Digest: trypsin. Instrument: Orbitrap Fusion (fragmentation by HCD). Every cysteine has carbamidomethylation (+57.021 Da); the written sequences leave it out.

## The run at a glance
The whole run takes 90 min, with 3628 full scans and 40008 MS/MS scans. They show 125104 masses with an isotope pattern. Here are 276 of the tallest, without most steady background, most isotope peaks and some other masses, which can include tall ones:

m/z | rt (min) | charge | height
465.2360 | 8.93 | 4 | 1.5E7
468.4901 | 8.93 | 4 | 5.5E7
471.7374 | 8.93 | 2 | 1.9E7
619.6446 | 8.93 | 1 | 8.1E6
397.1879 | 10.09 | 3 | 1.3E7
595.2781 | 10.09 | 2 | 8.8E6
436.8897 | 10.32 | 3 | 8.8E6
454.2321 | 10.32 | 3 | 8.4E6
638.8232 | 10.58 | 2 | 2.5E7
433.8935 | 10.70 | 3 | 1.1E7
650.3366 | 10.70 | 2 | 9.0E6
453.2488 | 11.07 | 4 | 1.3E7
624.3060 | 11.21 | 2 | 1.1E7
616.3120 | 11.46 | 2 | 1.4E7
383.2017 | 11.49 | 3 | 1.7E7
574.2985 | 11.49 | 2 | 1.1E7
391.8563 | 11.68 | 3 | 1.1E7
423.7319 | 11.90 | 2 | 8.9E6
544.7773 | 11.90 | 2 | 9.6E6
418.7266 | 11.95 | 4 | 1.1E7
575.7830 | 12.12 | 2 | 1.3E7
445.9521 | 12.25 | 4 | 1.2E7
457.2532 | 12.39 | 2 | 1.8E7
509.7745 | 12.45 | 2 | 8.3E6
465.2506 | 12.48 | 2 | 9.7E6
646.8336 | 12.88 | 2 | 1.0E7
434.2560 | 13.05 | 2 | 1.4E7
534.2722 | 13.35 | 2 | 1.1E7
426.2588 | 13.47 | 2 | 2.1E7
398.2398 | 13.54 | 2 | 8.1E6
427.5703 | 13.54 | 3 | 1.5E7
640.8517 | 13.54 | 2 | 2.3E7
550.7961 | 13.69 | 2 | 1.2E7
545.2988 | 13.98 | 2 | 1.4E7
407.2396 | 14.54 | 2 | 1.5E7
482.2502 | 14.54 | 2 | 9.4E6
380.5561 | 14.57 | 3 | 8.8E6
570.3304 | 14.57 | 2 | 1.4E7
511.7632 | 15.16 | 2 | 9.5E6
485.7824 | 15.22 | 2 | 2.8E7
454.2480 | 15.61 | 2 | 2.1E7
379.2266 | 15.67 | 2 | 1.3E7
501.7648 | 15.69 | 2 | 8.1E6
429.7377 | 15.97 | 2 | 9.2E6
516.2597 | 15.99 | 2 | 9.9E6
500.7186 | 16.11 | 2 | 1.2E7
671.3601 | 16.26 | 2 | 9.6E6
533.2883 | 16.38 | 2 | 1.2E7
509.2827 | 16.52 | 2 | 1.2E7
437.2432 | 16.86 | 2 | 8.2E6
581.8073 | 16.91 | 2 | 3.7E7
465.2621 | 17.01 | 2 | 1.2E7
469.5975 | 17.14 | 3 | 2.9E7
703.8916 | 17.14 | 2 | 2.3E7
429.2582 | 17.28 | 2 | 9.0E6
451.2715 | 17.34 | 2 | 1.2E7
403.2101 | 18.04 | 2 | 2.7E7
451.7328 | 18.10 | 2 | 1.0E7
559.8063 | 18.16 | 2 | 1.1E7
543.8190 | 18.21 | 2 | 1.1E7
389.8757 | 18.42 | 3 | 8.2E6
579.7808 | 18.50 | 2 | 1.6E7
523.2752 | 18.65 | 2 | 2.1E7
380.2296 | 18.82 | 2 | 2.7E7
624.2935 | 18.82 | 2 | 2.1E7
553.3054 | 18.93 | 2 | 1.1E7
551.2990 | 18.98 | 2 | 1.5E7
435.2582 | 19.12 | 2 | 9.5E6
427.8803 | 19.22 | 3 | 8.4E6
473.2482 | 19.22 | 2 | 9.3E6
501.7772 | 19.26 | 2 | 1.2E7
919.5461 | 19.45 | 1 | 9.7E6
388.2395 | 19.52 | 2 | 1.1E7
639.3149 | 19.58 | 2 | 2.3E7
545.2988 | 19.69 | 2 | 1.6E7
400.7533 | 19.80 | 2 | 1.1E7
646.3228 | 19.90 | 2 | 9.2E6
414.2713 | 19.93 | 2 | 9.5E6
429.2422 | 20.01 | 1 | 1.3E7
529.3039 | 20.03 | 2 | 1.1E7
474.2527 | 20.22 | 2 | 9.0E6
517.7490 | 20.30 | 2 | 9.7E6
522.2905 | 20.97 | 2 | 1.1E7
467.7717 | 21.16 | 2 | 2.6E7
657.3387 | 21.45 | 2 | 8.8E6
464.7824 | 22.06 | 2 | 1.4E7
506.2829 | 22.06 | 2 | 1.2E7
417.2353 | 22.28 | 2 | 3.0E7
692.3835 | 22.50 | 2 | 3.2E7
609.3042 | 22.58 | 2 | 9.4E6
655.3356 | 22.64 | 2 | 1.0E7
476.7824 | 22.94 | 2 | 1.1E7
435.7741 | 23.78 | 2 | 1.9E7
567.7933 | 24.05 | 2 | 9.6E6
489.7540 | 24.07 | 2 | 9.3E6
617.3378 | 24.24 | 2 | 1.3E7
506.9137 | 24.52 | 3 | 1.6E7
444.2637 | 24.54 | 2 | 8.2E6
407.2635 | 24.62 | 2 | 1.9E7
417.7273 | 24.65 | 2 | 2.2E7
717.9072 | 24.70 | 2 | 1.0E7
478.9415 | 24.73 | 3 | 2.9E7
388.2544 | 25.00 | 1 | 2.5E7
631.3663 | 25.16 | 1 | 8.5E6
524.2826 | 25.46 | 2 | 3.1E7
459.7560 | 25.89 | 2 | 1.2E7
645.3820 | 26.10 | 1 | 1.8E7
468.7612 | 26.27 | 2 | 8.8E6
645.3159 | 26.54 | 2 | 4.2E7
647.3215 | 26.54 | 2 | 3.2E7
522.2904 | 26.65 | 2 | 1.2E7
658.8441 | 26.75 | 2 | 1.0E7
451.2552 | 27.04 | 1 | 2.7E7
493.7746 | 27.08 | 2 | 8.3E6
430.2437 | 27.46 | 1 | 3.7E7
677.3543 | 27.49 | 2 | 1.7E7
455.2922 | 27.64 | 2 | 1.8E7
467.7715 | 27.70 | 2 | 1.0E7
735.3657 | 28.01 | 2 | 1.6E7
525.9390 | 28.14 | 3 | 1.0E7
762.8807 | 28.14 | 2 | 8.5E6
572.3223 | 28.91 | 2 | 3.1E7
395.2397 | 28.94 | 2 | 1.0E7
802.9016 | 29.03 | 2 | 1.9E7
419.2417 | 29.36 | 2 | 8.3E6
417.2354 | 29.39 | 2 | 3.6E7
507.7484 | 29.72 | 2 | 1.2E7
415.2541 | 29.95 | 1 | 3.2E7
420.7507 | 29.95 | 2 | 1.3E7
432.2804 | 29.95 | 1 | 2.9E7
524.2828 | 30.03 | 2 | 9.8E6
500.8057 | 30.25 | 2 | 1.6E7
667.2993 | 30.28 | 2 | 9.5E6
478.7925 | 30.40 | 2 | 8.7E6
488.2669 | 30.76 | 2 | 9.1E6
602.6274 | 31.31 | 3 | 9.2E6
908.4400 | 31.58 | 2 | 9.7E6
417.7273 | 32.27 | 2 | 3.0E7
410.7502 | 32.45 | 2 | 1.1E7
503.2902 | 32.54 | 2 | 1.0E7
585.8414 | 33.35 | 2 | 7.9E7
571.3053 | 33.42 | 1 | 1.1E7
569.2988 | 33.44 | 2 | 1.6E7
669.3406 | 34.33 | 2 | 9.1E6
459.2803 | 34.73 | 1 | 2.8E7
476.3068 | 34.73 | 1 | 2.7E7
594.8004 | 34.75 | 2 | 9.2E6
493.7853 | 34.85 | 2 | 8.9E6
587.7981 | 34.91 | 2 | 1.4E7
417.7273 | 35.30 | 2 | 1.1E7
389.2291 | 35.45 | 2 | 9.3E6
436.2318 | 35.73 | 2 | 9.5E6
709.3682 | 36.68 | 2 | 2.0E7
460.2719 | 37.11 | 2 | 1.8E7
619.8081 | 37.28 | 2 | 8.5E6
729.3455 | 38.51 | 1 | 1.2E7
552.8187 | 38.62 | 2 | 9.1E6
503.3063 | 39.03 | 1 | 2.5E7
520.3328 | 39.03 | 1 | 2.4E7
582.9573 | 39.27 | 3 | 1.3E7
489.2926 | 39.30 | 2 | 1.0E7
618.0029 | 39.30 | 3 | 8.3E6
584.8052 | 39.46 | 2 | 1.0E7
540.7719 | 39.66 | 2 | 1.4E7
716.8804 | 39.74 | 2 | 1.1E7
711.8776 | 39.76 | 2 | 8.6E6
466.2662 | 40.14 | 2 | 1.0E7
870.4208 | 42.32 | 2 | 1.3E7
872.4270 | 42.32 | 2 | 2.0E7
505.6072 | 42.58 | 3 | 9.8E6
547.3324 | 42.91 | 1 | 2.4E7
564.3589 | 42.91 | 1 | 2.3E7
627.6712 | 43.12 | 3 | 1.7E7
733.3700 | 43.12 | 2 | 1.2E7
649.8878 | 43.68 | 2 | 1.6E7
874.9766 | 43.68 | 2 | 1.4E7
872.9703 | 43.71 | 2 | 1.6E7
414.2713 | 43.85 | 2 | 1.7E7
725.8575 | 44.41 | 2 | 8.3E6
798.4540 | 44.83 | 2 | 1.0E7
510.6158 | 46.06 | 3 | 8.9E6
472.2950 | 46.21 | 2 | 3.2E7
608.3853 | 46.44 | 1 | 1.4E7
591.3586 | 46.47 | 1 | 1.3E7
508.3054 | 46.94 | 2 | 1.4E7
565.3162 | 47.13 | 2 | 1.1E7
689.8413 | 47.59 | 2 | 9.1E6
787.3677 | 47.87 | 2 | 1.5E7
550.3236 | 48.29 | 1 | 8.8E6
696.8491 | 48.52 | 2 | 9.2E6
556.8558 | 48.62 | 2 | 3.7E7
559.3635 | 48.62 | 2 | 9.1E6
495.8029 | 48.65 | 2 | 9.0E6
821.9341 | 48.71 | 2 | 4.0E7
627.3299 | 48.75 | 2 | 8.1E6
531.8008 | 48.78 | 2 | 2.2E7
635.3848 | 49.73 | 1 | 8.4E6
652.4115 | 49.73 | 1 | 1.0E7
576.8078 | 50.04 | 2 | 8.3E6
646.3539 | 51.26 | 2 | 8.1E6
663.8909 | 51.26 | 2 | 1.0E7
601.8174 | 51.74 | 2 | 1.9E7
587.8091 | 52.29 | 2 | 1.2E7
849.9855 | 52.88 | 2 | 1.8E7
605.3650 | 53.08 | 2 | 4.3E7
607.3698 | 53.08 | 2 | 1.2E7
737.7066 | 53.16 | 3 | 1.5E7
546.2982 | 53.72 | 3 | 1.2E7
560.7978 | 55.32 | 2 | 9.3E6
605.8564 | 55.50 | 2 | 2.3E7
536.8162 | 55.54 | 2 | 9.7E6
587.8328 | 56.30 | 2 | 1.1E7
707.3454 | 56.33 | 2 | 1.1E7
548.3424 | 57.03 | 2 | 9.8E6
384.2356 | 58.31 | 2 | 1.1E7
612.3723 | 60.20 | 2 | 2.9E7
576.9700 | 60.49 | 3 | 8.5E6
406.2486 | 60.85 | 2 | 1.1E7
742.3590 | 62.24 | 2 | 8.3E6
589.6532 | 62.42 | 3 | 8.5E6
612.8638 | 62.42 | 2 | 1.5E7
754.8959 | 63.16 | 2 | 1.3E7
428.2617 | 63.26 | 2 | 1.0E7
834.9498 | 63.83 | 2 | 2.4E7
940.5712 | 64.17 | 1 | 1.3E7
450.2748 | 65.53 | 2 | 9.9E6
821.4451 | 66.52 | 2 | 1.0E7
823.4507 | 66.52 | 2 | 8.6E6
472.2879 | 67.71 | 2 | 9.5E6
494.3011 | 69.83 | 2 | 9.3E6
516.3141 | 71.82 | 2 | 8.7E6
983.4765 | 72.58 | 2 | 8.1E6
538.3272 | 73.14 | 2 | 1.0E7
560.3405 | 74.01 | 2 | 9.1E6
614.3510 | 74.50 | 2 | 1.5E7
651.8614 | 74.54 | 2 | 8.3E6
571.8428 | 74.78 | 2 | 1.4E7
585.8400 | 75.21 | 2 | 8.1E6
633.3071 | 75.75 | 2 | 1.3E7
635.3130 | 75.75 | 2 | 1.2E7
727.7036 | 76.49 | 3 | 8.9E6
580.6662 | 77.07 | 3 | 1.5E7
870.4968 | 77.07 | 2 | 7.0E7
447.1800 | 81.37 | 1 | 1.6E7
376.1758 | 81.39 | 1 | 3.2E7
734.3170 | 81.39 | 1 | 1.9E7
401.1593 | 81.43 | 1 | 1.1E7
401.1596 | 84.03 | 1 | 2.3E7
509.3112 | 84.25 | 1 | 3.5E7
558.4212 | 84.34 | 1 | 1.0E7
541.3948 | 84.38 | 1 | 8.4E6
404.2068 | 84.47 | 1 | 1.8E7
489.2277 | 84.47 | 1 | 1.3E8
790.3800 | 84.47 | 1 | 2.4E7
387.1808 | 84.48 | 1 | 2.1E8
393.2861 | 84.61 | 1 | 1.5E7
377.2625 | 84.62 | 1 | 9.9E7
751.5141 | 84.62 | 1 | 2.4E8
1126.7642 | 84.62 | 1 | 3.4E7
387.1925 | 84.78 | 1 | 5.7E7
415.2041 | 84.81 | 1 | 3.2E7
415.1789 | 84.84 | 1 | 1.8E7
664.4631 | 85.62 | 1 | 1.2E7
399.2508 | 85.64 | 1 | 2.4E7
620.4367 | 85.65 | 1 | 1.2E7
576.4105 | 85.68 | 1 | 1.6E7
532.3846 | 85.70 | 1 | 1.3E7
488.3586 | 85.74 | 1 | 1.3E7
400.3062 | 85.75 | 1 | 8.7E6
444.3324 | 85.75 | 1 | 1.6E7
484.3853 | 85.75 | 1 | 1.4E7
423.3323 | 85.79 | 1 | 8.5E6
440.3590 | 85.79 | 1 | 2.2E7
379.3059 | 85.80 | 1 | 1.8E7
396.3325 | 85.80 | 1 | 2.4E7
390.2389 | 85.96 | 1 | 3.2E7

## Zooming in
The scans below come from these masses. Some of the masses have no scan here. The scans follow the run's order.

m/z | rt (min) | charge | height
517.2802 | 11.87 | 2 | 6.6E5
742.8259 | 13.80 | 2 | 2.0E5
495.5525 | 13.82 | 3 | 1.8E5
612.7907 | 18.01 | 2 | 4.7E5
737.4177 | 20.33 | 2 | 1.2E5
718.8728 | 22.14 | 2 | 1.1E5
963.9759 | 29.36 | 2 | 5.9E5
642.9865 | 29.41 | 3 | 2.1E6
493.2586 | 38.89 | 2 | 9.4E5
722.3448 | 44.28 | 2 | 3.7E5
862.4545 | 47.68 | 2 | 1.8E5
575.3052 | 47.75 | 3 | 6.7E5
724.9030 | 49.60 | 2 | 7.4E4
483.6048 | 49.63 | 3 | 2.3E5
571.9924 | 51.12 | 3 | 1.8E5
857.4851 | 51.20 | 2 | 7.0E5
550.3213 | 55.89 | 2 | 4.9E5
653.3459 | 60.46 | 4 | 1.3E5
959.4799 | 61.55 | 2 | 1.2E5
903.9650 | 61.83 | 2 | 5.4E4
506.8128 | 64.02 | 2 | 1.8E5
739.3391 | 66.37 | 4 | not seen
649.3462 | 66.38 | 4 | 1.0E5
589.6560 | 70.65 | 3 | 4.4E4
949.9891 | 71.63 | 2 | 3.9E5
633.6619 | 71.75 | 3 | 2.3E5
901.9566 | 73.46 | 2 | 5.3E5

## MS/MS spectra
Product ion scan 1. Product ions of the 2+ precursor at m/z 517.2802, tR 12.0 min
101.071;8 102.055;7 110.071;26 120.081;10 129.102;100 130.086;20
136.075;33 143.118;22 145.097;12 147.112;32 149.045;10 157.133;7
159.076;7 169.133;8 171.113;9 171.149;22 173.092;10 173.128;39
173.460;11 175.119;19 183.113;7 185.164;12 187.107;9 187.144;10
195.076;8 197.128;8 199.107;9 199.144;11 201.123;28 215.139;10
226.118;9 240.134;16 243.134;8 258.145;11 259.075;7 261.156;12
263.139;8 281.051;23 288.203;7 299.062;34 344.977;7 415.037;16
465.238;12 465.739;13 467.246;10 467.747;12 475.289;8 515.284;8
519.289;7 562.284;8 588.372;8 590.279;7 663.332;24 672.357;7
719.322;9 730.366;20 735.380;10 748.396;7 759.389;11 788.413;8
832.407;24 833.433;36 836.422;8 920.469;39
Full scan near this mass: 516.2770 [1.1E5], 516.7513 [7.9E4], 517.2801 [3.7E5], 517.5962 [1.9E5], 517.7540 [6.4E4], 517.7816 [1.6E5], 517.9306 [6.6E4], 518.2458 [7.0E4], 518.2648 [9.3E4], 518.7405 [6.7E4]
Matched peaks:
ion	m/z
y1	147.112
y5	562.284
y6	663.332
y8	833.433
y9	920.469
b2	201.123
b3	258.145
y1-H2O	129.102
y1-NH3	130.086
y7-NH3	759.389
b2-H2O	183.113
b3-H2O	240.134
a2	173.128
Imm-Q	101.071
Imm-E	102.055
Rank 1: ISGLTSEQAK
How sure: 99%
Could also be: none close

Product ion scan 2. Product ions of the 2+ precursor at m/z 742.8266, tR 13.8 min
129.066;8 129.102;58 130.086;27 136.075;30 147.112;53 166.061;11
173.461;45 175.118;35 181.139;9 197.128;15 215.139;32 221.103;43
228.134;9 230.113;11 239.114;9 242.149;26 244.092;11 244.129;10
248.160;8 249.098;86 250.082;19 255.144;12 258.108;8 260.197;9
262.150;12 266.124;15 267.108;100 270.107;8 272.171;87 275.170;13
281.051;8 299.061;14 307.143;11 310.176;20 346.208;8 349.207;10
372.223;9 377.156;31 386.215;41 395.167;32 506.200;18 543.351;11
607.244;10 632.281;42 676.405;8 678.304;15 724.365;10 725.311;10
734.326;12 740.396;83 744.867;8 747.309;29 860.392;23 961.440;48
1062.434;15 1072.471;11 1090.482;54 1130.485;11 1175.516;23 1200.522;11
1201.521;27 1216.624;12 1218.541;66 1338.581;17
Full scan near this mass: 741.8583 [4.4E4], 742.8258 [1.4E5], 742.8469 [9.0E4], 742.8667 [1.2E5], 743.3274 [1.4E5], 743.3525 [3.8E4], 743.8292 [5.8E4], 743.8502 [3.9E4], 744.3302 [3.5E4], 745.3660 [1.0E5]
Matched peaks:
ion	m/z
y1	175.118
y2	272.171
y3	386.215
y5	632.281
y6	747.309
y7	860.392
y8	961.440
y9	1090.482
y10	1218.541
y11^2	678.304
b2	267.108
b3	395.167
b10^2	607.244
y2-NH3	255.144
y9-H2O	1072.471
y10-H2O	1200.522
y10-NH3	1201.521
y11-NH3	1338.581
b2-H2O	249.098
b3-H2O	377.156
b4-H2O	506.200
a2	239.114
internal-TL-H2O	197.128
internal-TL	215.139
internal-QE-CO	230.113
internal-QE	258.108
internal-HQ	266.124
Rank 1: EHQETLDMDNPR
How sure: 99%
Could also be: none close

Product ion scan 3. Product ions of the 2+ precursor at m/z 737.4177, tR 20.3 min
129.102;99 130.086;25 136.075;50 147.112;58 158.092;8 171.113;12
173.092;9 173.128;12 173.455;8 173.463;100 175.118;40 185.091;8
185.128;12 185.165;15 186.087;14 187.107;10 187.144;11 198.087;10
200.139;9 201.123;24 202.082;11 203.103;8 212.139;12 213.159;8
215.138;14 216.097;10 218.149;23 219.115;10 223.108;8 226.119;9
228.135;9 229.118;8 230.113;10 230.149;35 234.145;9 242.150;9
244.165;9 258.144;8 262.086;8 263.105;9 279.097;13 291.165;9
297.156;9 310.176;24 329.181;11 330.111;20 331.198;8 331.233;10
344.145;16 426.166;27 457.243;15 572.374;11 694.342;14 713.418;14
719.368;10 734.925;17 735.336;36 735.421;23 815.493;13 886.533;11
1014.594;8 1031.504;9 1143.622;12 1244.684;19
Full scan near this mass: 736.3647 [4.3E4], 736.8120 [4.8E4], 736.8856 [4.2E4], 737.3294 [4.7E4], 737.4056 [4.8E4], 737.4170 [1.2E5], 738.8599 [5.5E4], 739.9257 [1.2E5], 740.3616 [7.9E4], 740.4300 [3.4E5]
Matched peaks:
ion	m/z
y1	147.112
y2	218.149
y3	331.233
y6	572.374
y9	815.493
y10	886.533
y11	1014.594
y13	1244.684
b2	230.149
b3	331.198
y1-H2O	129.102
y1-NH3	130.086
y2-H2O	200.139
y2-NH3	201.123
b2-H2O	212.139
internal-ASG-H2O	198.087
internal-ASG	216.097
internal-VGA	228.135
internal-GAL	242.150
Rank 1: TKTEQASGVGALIAK
How sure: 99%
Could also be: none close

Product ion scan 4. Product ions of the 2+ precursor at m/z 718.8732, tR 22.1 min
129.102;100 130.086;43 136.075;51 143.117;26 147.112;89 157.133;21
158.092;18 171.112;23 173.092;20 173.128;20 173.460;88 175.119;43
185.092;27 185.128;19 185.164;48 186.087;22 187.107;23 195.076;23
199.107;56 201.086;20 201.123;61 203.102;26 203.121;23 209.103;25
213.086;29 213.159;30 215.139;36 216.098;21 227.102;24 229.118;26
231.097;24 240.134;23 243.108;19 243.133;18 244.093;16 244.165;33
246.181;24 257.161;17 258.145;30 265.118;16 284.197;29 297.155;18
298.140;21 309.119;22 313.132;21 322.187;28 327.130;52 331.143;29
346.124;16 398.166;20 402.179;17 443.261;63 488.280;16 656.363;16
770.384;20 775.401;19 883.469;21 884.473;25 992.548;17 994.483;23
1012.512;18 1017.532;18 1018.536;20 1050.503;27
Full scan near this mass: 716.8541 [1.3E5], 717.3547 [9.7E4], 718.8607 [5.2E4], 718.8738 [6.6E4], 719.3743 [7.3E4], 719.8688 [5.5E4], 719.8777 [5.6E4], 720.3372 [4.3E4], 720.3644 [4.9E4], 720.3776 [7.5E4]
Matched peaks:
ion	m/z
y1	147.112
y4	443.261
y9	992.548
b3	346.124
b9	994.483
y1-H2O	129.102
y1-NH3	130.086
y2-H2O	257.161
y2-NH3	258.145
Rank 1: ESEVHADLLPAQK
How sure: 90%
Could also be: none close

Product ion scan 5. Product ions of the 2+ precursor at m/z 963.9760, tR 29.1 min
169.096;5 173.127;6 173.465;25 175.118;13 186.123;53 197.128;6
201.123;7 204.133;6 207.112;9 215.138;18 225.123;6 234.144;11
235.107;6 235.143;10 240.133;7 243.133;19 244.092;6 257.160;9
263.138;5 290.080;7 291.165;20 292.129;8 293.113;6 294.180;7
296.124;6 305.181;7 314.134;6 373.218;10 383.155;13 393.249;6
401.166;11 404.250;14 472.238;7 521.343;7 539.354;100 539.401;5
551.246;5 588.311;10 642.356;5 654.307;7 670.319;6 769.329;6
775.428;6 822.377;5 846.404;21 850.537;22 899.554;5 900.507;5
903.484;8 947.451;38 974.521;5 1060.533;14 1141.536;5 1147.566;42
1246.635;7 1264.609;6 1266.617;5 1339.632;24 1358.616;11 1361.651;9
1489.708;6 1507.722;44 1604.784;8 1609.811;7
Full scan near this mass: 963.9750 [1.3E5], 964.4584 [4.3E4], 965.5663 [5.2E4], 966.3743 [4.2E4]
Matched peaks:
ion	m/z
y2	234.144
y3	305.181
y6	654.307
y7	769.329
y11	1141.536
y13	1339.632
y13^2	670.319
b2	235.107
b3	292.129
b6	588.311
b15	1507.722
a2	207.112
Rank 1: YAGKPAPTGTTLDFSDASK
How sure: 99%
Could also be: none close

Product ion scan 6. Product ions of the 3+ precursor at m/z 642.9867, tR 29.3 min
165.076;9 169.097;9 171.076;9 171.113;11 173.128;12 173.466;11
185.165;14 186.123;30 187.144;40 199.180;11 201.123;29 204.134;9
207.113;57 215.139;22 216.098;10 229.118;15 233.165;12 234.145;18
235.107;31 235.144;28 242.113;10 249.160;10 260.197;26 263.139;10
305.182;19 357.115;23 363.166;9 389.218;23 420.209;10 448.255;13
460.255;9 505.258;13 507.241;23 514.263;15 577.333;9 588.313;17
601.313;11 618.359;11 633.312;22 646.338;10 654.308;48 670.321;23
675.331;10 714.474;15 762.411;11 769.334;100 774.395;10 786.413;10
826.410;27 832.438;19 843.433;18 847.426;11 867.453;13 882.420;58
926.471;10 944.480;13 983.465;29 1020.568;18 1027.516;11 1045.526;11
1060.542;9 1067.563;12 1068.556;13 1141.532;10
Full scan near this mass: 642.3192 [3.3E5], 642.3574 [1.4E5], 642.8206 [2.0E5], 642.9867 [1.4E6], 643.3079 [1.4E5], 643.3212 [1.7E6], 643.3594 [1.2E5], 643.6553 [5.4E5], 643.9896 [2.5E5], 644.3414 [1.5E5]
The same neutral mass as scan 5, at another charge and at about the same time. The peaks in common include that scan's b2, b6, y2, y3, y6, y7, y11 and y13^2.
Matched peaks:
ion	m/z
y2	234.145
y3	305.182
y4	420.209
y5	507.241
y6	654.308
y7	769.334
y8	882.420
y9	983.465
y11	1141.532
y13^2	670.321
b2	235.107
b6	588.313
b8	786.413
b9	843.433
b10	944.480
b11	1045.526
b9-NH3	826.410
b10-H2O	926.471
b11-H2O	1027.516
b11-H2O^2	514.263
a2	207.113
internal-PA	169.097
internal-GK	186.123
internal-TL-CO	187.144
internal-LD-CO	201.123
internal-TL	215.139
internal-LD	229.118
Rank 1: YAGKPAPTGTTLDFSDASK
How sure: 99%
Could also be: none close

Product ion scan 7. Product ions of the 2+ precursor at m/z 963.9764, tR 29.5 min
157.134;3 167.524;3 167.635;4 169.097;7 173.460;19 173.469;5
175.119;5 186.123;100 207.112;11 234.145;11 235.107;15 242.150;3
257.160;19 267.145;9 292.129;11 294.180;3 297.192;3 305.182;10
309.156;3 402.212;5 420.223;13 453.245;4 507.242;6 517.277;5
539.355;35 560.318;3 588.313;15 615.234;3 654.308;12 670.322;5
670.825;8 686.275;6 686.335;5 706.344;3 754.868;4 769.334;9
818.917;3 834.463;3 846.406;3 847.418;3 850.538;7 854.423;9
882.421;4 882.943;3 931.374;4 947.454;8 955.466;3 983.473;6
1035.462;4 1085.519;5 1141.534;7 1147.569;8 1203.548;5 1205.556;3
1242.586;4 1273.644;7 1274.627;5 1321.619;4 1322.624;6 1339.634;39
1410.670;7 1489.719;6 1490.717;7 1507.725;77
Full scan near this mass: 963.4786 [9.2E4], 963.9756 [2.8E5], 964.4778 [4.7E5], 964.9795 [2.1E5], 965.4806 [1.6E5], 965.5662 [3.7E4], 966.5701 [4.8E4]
The same neutral mass as scan 6, in a different charge state and at about the same time. Shared peaks include that scan's y3, y5, y6, y7, y8, y9, y11 and y13^2.
Matched peaks:
ion	m/z
y2	234.145
y3	305.182
y5	507.242
y6	654.308
y7	769.334
y8	882.421
y9	983.473
y11	1141.534
y12	1242.586
y13	1339.634
y13^2	670.322
y14	1410.670
b2	235.107
b3	292.129
b4	420.223
b5	517.277
b6	588.313
b13	1273.644
y13-H2O	1321.619
b4-H2O	402.212
b15-H2O	1489.719
b15-NH3	1490.717
a2	207.112
a6	560.318
precursor-NH3^2	955.466
internal-PA	169.097
internal-GK	186.123
internal-AGK	257.160
internal-KPA	297.192
y13-H2O 13C	1322.624
Rank 1: YAGKPAPTGTTLDFSDASK
How sure: 99%
Could also be: none close

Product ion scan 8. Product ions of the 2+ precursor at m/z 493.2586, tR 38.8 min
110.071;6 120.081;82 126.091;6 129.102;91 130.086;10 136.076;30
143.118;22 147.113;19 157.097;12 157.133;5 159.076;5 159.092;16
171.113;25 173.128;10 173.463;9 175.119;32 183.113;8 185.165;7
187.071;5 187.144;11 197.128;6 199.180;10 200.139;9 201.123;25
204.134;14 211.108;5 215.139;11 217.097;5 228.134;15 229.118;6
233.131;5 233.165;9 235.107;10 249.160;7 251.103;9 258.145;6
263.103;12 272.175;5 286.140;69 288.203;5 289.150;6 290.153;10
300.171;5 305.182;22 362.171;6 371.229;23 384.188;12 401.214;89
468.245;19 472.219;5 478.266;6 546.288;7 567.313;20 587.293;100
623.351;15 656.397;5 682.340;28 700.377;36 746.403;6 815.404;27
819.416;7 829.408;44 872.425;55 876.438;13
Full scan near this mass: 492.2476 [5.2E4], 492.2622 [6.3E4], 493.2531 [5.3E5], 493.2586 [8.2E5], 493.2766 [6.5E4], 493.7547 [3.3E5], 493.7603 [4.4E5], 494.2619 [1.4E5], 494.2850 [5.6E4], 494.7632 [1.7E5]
Matched peaks:
ion	m/z
y1	175.119
y3	401.214
y4	587.293
y5	700.377
y6	815.404
y7	872.425
b2	171.113
b3	286.140
y3-NH3	384.188
a2	143.118
a3	258.145
internal-DI-CO	201.123
internal-DI	229.118
internal-IW-CO	272.175
internal-IW	300.171
internal-GDIW	472.219
Imm-W	159.092
Rank 1: LGDIWPER
How sure: 99%
Could also be: none close

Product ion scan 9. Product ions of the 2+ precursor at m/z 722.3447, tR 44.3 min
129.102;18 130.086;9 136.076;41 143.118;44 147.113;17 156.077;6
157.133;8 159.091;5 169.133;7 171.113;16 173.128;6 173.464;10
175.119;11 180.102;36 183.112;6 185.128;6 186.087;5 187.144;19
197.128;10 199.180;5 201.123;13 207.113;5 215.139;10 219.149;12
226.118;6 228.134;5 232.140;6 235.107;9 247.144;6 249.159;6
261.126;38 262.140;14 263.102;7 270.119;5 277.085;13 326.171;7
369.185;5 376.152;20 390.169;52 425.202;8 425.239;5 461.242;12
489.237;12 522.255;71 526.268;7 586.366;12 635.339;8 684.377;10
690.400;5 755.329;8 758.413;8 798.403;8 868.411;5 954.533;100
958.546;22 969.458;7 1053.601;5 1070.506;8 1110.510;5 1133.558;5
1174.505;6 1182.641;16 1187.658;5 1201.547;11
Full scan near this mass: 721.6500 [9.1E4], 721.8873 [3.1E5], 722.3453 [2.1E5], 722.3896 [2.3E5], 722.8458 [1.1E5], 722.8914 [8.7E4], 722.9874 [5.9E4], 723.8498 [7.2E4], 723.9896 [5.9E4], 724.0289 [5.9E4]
Matched peaks:
ion	m/z
y1	147.113
y2	262.140
y3	425.202
y4	522.255
y5	635.339
y6	798.403
y9	1174.505
b2	171.113
y1-H2O	129.102
y1-NH3	130.086
y9-CH4SO	1110.510
a2	143.118
internal-PYD	376.152
internal-LPYD	489.237
Imm-Y	136.076
Rank 1: GIVDNM[Oxidation]YLPYDK
How sure: 99%
Could also be: none close

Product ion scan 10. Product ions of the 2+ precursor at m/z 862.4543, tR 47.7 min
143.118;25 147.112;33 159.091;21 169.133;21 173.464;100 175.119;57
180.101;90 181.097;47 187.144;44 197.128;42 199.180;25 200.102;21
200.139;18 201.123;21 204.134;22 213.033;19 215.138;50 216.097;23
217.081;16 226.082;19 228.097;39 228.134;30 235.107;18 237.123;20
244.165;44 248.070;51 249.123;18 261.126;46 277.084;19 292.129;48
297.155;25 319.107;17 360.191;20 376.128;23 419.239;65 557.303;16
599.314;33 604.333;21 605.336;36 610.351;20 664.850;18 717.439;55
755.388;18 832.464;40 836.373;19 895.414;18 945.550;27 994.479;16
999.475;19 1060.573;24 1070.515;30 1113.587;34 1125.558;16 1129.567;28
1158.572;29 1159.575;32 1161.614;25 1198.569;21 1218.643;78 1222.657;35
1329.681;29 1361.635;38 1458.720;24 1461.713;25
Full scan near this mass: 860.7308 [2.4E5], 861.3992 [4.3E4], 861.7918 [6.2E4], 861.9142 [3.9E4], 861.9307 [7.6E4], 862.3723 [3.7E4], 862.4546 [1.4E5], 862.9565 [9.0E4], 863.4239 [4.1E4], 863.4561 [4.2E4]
Matched peaks:
ion	m/z
y1	175.119
y3	419.239
y6	717.439
y7	832.464
y8	945.550
y9	1060.573
y10	1161.614
y11	1218.643
y13^2	755.388
b2	215.138
y12-NH3	1329.681
y12-H2O^2	664.850
b2-H2O	197.128
b3-H2O	360.191
a2	187.144
Rank 1: ITYQGTDIDLGKPFR
How sure: 99%
Could also be: none close

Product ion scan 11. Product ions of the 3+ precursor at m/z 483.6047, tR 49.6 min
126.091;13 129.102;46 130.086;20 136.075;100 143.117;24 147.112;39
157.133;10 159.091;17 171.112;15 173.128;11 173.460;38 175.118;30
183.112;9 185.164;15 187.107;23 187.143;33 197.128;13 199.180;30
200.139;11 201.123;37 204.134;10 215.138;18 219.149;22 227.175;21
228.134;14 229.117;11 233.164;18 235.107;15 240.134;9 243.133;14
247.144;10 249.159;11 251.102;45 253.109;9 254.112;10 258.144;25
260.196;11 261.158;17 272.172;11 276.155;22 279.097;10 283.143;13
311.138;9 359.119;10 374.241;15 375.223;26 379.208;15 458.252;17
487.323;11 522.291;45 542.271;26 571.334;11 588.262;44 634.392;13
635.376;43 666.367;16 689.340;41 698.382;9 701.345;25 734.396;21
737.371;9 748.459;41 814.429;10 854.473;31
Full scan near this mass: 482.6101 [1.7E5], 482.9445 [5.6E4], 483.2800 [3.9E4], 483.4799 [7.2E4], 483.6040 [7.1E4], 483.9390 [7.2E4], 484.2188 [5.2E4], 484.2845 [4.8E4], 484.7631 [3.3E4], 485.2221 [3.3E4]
Matched peaks:
ion	m/z
y1	147.112
y2	276.155
y3	375.223
y4	522.291
y5	635.376
y6	748.459
b5	588.262
b6	701.345
b7	814.429
y1-H2O	129.102
y1-NH3	130.086
y2-H2O	258.144
internal-DNE	359.119
internal-LLF	374.241
internal-ILLF	487.323
Rank 1: TKDNEILLFVEK
How sure: 99%
Could also be: none close

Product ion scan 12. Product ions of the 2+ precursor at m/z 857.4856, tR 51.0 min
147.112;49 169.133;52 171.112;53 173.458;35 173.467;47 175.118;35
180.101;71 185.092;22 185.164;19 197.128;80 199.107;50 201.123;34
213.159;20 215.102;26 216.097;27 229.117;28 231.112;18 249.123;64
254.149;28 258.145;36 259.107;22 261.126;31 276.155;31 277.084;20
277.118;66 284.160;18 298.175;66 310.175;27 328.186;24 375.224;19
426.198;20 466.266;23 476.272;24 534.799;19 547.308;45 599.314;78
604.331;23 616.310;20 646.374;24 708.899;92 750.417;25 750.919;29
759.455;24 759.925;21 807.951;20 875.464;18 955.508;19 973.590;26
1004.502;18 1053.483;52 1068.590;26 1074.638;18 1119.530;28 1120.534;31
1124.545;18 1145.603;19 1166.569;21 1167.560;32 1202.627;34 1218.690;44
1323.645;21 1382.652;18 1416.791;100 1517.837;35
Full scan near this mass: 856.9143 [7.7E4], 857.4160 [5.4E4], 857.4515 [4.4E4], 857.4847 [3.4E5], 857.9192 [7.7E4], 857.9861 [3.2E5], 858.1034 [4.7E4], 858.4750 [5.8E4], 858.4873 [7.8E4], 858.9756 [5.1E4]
Matched peaks:
ion	m/z
y1	147.112
y2	276.155
y3	375.224
y4	476.272
y5	547.308
y6	646.374
y7	759.455
y9	973.590
y10	1074.638
y12	1218.690
y14	1416.791
y14^2	708.899
y15	1517.837
y16^2	807.951
b2	197.128
b3	298.175
b10	955.508
b11	1068.590
y2-H2O	258.145
y15-H2O^2	750.417
a2	169.133
internal-VA	171.112
internal-LV-CO	185.164
internal-PT	199.107
internal-TV	201.123
internal-LV	213.159
internal-VE	229.117
y15-H2O^2 13C	750.919
Rank 1: VPTPTGSTTILVATVEK
How sure: 99%
Could also be: none close

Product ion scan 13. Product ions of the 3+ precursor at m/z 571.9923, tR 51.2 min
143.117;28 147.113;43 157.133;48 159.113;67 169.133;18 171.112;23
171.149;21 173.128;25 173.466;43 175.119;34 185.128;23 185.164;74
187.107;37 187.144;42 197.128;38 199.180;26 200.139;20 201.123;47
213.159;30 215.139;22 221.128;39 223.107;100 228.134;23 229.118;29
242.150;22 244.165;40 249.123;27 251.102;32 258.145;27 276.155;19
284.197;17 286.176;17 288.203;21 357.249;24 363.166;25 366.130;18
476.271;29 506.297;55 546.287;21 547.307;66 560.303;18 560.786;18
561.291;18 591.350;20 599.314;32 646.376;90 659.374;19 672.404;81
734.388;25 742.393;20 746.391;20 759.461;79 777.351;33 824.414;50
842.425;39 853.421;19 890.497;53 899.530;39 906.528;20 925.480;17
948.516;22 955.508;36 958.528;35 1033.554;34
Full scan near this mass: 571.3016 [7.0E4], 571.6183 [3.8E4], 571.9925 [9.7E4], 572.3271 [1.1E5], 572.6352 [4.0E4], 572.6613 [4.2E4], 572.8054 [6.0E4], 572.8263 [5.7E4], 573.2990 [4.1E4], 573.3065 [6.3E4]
The same neutral mass as scan 12, at another charge and at about the same time. The peaks in common include scan 12's b2, b10, y1, y2, y4, y5, y6 and y7.
Matched peaks:
ion	m/z
y1	147.113
y2	276.155
y4	476.271
y5	547.307
y6	646.376
y7	759.461
b2	197.128
b9	842.425
b10	955.508
y2-H2O	258.145
b9-H2O	824.414
a2	169.133
internal-LVA	284.197
Rank 1: VPTPTGSTTILVATVEK
How sure: 99%
Could also be: none close

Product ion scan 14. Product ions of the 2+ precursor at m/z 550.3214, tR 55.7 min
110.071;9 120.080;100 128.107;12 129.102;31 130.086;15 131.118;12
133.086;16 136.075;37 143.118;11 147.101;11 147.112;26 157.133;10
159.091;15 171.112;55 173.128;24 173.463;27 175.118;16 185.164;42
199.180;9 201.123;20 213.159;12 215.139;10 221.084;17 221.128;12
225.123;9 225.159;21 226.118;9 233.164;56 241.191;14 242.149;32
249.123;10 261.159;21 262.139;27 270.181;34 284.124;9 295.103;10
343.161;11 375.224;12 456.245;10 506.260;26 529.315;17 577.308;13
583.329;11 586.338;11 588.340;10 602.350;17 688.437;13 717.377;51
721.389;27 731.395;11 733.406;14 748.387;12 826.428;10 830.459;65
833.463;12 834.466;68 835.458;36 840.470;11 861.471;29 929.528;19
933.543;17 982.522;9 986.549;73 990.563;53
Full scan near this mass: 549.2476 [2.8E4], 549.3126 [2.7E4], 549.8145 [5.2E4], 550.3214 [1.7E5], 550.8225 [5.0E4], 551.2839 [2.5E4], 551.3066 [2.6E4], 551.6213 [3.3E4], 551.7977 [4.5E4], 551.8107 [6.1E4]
Matched peaks:
ion	m/z
y1	147.112
y2	262.139
y3	375.224
y5	602.350
y6	717.377
y7	830.459
y8	929.528
y9	986.549
b2	171.112
b3	270.181
y1-H2O	129.102
y1-NH3	130.086
a2	143.118
internal-IDN	343.161
internal-IDNL	456.245
Rank 1: IGVIDNLLDK
How sure: 99%
Could also be: none close

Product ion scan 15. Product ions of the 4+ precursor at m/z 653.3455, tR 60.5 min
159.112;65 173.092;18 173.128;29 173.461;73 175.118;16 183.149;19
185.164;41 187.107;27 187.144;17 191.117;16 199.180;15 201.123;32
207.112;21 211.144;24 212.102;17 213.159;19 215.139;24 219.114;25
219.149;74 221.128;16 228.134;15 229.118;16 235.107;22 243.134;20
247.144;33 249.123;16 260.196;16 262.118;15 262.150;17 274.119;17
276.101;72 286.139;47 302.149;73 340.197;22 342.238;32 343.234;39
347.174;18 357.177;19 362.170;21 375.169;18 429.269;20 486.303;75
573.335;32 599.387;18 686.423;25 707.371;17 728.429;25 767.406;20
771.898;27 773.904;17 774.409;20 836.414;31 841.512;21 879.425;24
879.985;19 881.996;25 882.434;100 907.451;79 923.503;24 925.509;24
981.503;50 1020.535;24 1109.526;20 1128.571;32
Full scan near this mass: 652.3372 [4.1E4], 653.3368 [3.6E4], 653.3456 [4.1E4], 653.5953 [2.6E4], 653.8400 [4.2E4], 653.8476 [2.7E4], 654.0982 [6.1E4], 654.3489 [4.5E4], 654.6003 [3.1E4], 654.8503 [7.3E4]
Matched peaks:
ion	m/z
y4	486.303
y5	599.387
y6	728.429
y7	841.512
y15^2	879.985
y16^2	923.503
b3	276.101
b4	375.169
b3-CH4SO	212.102
a4	347.174
Rank 1: AGM[Oxidation]VFSGVSPDNHLVEIIEIPNKK
How sure: 90%
Could also be: none close

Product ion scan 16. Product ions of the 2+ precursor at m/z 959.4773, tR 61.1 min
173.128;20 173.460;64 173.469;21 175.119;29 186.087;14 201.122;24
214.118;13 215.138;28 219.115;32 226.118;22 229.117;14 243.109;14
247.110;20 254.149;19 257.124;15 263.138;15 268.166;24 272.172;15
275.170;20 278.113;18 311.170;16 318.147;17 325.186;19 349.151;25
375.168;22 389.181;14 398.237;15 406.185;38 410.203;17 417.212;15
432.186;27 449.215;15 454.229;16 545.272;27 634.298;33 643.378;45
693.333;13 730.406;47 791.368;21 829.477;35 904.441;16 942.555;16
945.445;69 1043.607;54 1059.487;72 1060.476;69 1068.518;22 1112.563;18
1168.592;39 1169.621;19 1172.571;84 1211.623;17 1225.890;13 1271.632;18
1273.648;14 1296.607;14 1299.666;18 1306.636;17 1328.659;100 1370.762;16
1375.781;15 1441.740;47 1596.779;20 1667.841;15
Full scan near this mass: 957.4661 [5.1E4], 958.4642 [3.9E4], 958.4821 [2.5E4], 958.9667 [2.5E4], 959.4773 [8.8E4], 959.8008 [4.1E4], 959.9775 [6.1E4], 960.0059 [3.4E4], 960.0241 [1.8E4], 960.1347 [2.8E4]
Matched peaks:
ion	m/z
y1	175.119
y3	406.185
y5	634.298
y8	945.445
y9	1059.487
y10	1172.571
y11	1271.632
y12	1328.659
y13	1441.740
b3	349.151
b12	1169.621
internal-GQG	243.109
internal-QGA	257.124
internal-NPV	311.170
internal-INP	325.186
Rank 1: YGQGALGVINPVDLDACR
How sure: 99%
Could also be: none close

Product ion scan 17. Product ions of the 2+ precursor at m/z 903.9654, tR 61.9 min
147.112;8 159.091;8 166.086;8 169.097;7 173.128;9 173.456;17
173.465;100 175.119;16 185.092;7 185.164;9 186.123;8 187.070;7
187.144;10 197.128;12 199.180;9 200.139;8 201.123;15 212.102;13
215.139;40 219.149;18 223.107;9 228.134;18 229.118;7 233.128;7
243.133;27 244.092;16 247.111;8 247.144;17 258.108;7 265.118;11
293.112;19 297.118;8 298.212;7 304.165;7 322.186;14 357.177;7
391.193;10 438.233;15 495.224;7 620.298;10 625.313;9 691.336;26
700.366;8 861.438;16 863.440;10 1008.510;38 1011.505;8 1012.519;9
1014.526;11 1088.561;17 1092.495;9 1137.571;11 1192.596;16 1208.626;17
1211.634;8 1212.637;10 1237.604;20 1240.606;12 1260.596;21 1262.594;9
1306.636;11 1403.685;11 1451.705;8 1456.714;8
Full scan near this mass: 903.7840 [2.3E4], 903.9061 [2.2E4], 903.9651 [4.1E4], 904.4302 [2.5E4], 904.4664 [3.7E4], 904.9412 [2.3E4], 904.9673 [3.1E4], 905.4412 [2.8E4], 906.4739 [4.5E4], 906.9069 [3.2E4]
Matched peaks:
ion	m/z
y1	175.119
y3	391.193
y5	620.298
y6	691.336
y8	861.438
y9	1008.510
y11	1208.626
y13	1451.705
b2	243.133
a2	215.139
internal-INE	357.177
Rank 1: EIINETVFAVATQESR
How sure: 99%
Could also be: none close

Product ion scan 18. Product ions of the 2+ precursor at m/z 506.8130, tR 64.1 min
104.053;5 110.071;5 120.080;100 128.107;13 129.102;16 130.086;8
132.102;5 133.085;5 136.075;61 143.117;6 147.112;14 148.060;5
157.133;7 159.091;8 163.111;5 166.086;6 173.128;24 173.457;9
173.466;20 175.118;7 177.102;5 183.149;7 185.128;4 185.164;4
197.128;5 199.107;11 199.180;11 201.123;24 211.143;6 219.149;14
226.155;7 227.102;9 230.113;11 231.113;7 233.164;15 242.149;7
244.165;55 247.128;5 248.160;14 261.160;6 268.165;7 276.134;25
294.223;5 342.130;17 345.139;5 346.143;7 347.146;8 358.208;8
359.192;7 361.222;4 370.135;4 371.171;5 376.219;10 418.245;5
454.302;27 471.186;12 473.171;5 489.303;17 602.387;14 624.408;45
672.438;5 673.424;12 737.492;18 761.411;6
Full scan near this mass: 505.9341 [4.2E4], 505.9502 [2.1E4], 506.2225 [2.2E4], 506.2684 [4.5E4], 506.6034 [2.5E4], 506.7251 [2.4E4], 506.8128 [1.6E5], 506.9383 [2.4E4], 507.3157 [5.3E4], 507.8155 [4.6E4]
Matched peaks:
ion	m/z
y1	147.112
y2	244.165
y4	454.302
y6	624.408
y7	737.492
b3	276.134
y1-H2O	129.102
y1-NH3	130.086
y2-H2O	226.155
internal-GIP	268.165
Imm-F	120.080
Rank 1: AGFLGIPIPK
How sure: 99%
Could also be: none close

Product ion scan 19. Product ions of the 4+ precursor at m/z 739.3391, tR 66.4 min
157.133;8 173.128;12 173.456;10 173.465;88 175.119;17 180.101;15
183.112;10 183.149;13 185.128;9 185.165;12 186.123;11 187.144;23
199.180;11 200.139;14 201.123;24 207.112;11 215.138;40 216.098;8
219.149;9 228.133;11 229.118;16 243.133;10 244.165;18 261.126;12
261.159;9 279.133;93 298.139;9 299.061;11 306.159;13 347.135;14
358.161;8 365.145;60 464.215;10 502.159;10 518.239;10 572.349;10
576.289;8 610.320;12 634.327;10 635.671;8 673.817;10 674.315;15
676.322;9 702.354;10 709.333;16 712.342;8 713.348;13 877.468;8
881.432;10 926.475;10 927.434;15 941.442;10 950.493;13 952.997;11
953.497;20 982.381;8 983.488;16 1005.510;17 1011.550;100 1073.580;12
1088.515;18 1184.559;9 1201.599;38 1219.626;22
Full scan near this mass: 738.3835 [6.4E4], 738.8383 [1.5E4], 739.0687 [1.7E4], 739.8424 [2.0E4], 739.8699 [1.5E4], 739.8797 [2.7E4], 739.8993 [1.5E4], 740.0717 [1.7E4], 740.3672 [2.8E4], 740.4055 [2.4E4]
Matched peaks:
ion	m/z
y1	175.119
y4	576.289
y5	713.348
y11^2	673.817
y12^2	709.333
b9	982.381
b5-H2O	502.159
y11^2 13C	674.315
Rank 1: EGEGM[Oxidation]IFDSPAEAAIAYANGDIHYHTR as its M+3 isotope
How sure: 90%
Could also be: none close

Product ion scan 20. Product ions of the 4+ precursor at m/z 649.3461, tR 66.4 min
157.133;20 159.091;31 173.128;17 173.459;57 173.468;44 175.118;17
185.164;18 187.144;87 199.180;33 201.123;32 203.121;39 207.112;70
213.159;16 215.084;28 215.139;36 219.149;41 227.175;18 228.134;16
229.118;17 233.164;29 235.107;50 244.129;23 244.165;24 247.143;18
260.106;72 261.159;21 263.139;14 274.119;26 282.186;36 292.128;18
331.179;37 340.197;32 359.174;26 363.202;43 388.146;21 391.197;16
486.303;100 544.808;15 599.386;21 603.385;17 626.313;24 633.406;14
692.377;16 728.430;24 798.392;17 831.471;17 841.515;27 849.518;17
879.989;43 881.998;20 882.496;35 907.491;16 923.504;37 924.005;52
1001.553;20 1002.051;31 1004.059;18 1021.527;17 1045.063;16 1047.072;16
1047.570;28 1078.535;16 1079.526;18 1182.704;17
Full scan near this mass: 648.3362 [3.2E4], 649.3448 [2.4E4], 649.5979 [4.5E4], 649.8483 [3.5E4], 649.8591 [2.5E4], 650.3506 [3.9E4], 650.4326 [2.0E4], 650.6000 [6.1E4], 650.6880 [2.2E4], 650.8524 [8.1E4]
Compared with scan 15, the neutral mass is about 16.00 Da lighter. The peaks in common include scan 15's y4, y5, y6, y7, y15^2 and y16^2. Moved by the same mass: that scan's b3 to 260.106, b4 to 359.174.
Matched peaks:
ion	m/z
y4	486.303
y5	599.386
y6	728.430
y7	841.515
y10	1182.704
y14^2	831.471
y15^2	879.989
y16^2	923.504
y18^2	1001.553
y19^2	1045.063
b3	260.106
b4	359.174
a4	331.179
internal-SGV	244.129
internal-FSG-H2O	274.119
internal-FSG	292.128
internal-PNK	340.197
internal-VFSG	391.197
y16^2 13C	924.005
y18^2 13C	1002.051
Rank 1: AGMVFSGVSPDNHLVEIIEIPNKK
How sure: 98%
Could also be: none close

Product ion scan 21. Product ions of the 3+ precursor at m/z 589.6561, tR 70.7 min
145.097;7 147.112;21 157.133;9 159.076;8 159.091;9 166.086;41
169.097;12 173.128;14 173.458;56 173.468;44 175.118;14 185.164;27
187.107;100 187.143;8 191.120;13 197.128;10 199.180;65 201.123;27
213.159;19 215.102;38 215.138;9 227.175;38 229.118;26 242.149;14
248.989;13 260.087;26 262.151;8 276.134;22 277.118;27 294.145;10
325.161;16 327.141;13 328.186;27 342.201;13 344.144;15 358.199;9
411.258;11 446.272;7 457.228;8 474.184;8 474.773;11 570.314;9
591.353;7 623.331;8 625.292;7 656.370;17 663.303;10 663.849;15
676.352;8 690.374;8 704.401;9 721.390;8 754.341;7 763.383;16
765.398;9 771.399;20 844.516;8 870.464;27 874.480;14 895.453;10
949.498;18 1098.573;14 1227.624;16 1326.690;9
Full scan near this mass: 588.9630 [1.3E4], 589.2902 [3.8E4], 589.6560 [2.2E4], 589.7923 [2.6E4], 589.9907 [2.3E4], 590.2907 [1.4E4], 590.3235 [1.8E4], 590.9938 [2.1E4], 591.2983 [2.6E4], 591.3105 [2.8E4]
Matched peaks:
ion	m/z
y1	147.112
y6	656.370
y7	771.399
y8	870.464
y10	1098.573
y11	1227.624
y12	1326.690
y12^2	663.849
b2	215.102
b3	328.186
a2	187.107
internal-LVE	342.201
internal-VED	344.144
internal-LVED	457.228
Rank 1: DVLLVEDIVDTGHTLK
How sure: 99%
Could also be: none close

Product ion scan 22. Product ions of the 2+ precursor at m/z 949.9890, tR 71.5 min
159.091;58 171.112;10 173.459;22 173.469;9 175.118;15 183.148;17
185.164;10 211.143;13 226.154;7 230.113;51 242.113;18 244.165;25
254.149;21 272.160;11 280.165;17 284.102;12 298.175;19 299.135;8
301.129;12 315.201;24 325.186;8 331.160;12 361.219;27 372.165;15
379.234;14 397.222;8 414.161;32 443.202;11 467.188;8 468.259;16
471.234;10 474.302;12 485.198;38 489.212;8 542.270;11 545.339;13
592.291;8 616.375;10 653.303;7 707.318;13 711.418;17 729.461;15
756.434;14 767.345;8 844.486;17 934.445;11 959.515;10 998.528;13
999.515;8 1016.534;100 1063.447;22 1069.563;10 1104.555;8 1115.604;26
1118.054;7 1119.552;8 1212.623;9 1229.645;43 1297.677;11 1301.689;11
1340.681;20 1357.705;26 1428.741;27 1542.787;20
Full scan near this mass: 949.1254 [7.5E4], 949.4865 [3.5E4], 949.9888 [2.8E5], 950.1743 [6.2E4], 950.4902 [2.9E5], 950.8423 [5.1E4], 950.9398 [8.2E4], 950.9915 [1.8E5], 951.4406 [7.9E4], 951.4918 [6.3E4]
Matched peaks:
ion	m/z
y1	175.118
y3	361.219
y4	474.302
y5	545.339
y6	616.375
y7	729.461
y8	844.486
y9	959.515
y10	1016.534
y11	1115.604
y12	1229.645
y13	1357.705
y14	1428.741
y15	1542.787
b2	171.112
b4	471.234
b5	542.270
y10-H2O	998.528
y10-NH3	999.515
y12-NH3	1212.623
y13-NH3	1340.681
b6-NH3	653.303
b7-NH3	767.345
internal-ALS-H2O	254.149
internal-ALS	272.160
internal-WN	301.129
internal-AWN	372.165
internal-AWNA	443.202
Imm-W	159.091
Rank 1: VAWNAQNVGDDLAALSVR
How sure: 99%
Could also be: none close

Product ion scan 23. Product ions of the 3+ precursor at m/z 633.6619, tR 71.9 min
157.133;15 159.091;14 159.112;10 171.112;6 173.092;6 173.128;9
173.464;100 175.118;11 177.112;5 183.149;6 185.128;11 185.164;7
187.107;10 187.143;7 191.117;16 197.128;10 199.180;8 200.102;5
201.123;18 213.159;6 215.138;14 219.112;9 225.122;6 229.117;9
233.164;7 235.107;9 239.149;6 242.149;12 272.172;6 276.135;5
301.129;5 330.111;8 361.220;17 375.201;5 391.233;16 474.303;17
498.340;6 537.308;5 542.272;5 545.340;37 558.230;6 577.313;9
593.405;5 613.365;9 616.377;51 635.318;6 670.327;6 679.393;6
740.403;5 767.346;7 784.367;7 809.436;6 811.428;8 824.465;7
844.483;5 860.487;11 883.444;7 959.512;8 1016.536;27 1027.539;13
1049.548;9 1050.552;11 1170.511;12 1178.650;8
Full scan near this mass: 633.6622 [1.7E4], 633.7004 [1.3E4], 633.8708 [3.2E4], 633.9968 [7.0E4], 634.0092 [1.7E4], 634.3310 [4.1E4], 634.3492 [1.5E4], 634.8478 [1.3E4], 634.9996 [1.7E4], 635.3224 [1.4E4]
The same neutral mass as scan 22, in a different charge state and at about the same time. The peaks in common include scan 22's y1, y3, y4, y5, y6, y8, y9 and y10.
Matched peaks:
ion	m/z
y1	175.118
y3	361.220
y4	474.303
y5	545.340
y6	616.377
y8	844.483
y9	959.512
y10	1016.536
b2	171.112
b5	542.272
b6	670.327
b7	784.367
b8	883.444
b11	1170.511
b7-NH3	767.346
Imm-W	159.091
Rank 1: VAWNAQNVGDDLAALSVR
How sure: 99%
Could also be: none close

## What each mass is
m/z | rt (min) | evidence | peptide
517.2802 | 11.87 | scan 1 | ISGLTSEQAK
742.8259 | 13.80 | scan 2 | EHQETLDMDNPR
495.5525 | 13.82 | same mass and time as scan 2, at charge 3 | EHQETLDMDNPR
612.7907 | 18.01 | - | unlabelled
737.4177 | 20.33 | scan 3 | TKTEQASGVGALIAK
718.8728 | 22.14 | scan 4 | ESEVHADLLPAQK
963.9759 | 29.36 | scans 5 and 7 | YAGKPAPTGTTLDFSDASK
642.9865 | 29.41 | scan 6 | YAGKPAPTGTTLDFSDASK
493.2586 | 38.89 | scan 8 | LGDIWPER
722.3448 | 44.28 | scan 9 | GIVDNM[Oxidation]YLPYDK
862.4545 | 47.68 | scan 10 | ITYQGTDIDLGKPFR
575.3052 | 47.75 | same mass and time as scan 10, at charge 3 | ITYQGTDIDLGKPFR
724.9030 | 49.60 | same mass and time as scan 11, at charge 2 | TKDNEILLFVEK
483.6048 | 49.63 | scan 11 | TKDNEILLFVEK
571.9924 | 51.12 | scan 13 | VPTPTGSTTILVATVEK
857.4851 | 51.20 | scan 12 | VPTPTGSTTILVATVEK
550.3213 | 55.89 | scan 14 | IGVIDNLLDK
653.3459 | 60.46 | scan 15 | AGM[Oxidation]VFSGVSPDNHLVEIIEIPNKK
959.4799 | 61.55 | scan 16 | YGQGALGVINPVDLDACR
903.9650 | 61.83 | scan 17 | EIINETVFAVATQESR
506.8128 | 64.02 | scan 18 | AGFLGIPIPK
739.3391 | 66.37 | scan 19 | EGEGM[Oxidation]IFDSPAEAAIAYANGDIHYHTR as its M+3 isotope
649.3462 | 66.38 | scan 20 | AGMVFSGVSPDNHLVEIIEIPNKK
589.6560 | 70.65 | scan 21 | DVLLVEDIVDTGHTLK
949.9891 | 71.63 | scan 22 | VAWNAQNVGDDLAALSVR
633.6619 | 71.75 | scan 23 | VAWNAQNVGDDLAALSVR
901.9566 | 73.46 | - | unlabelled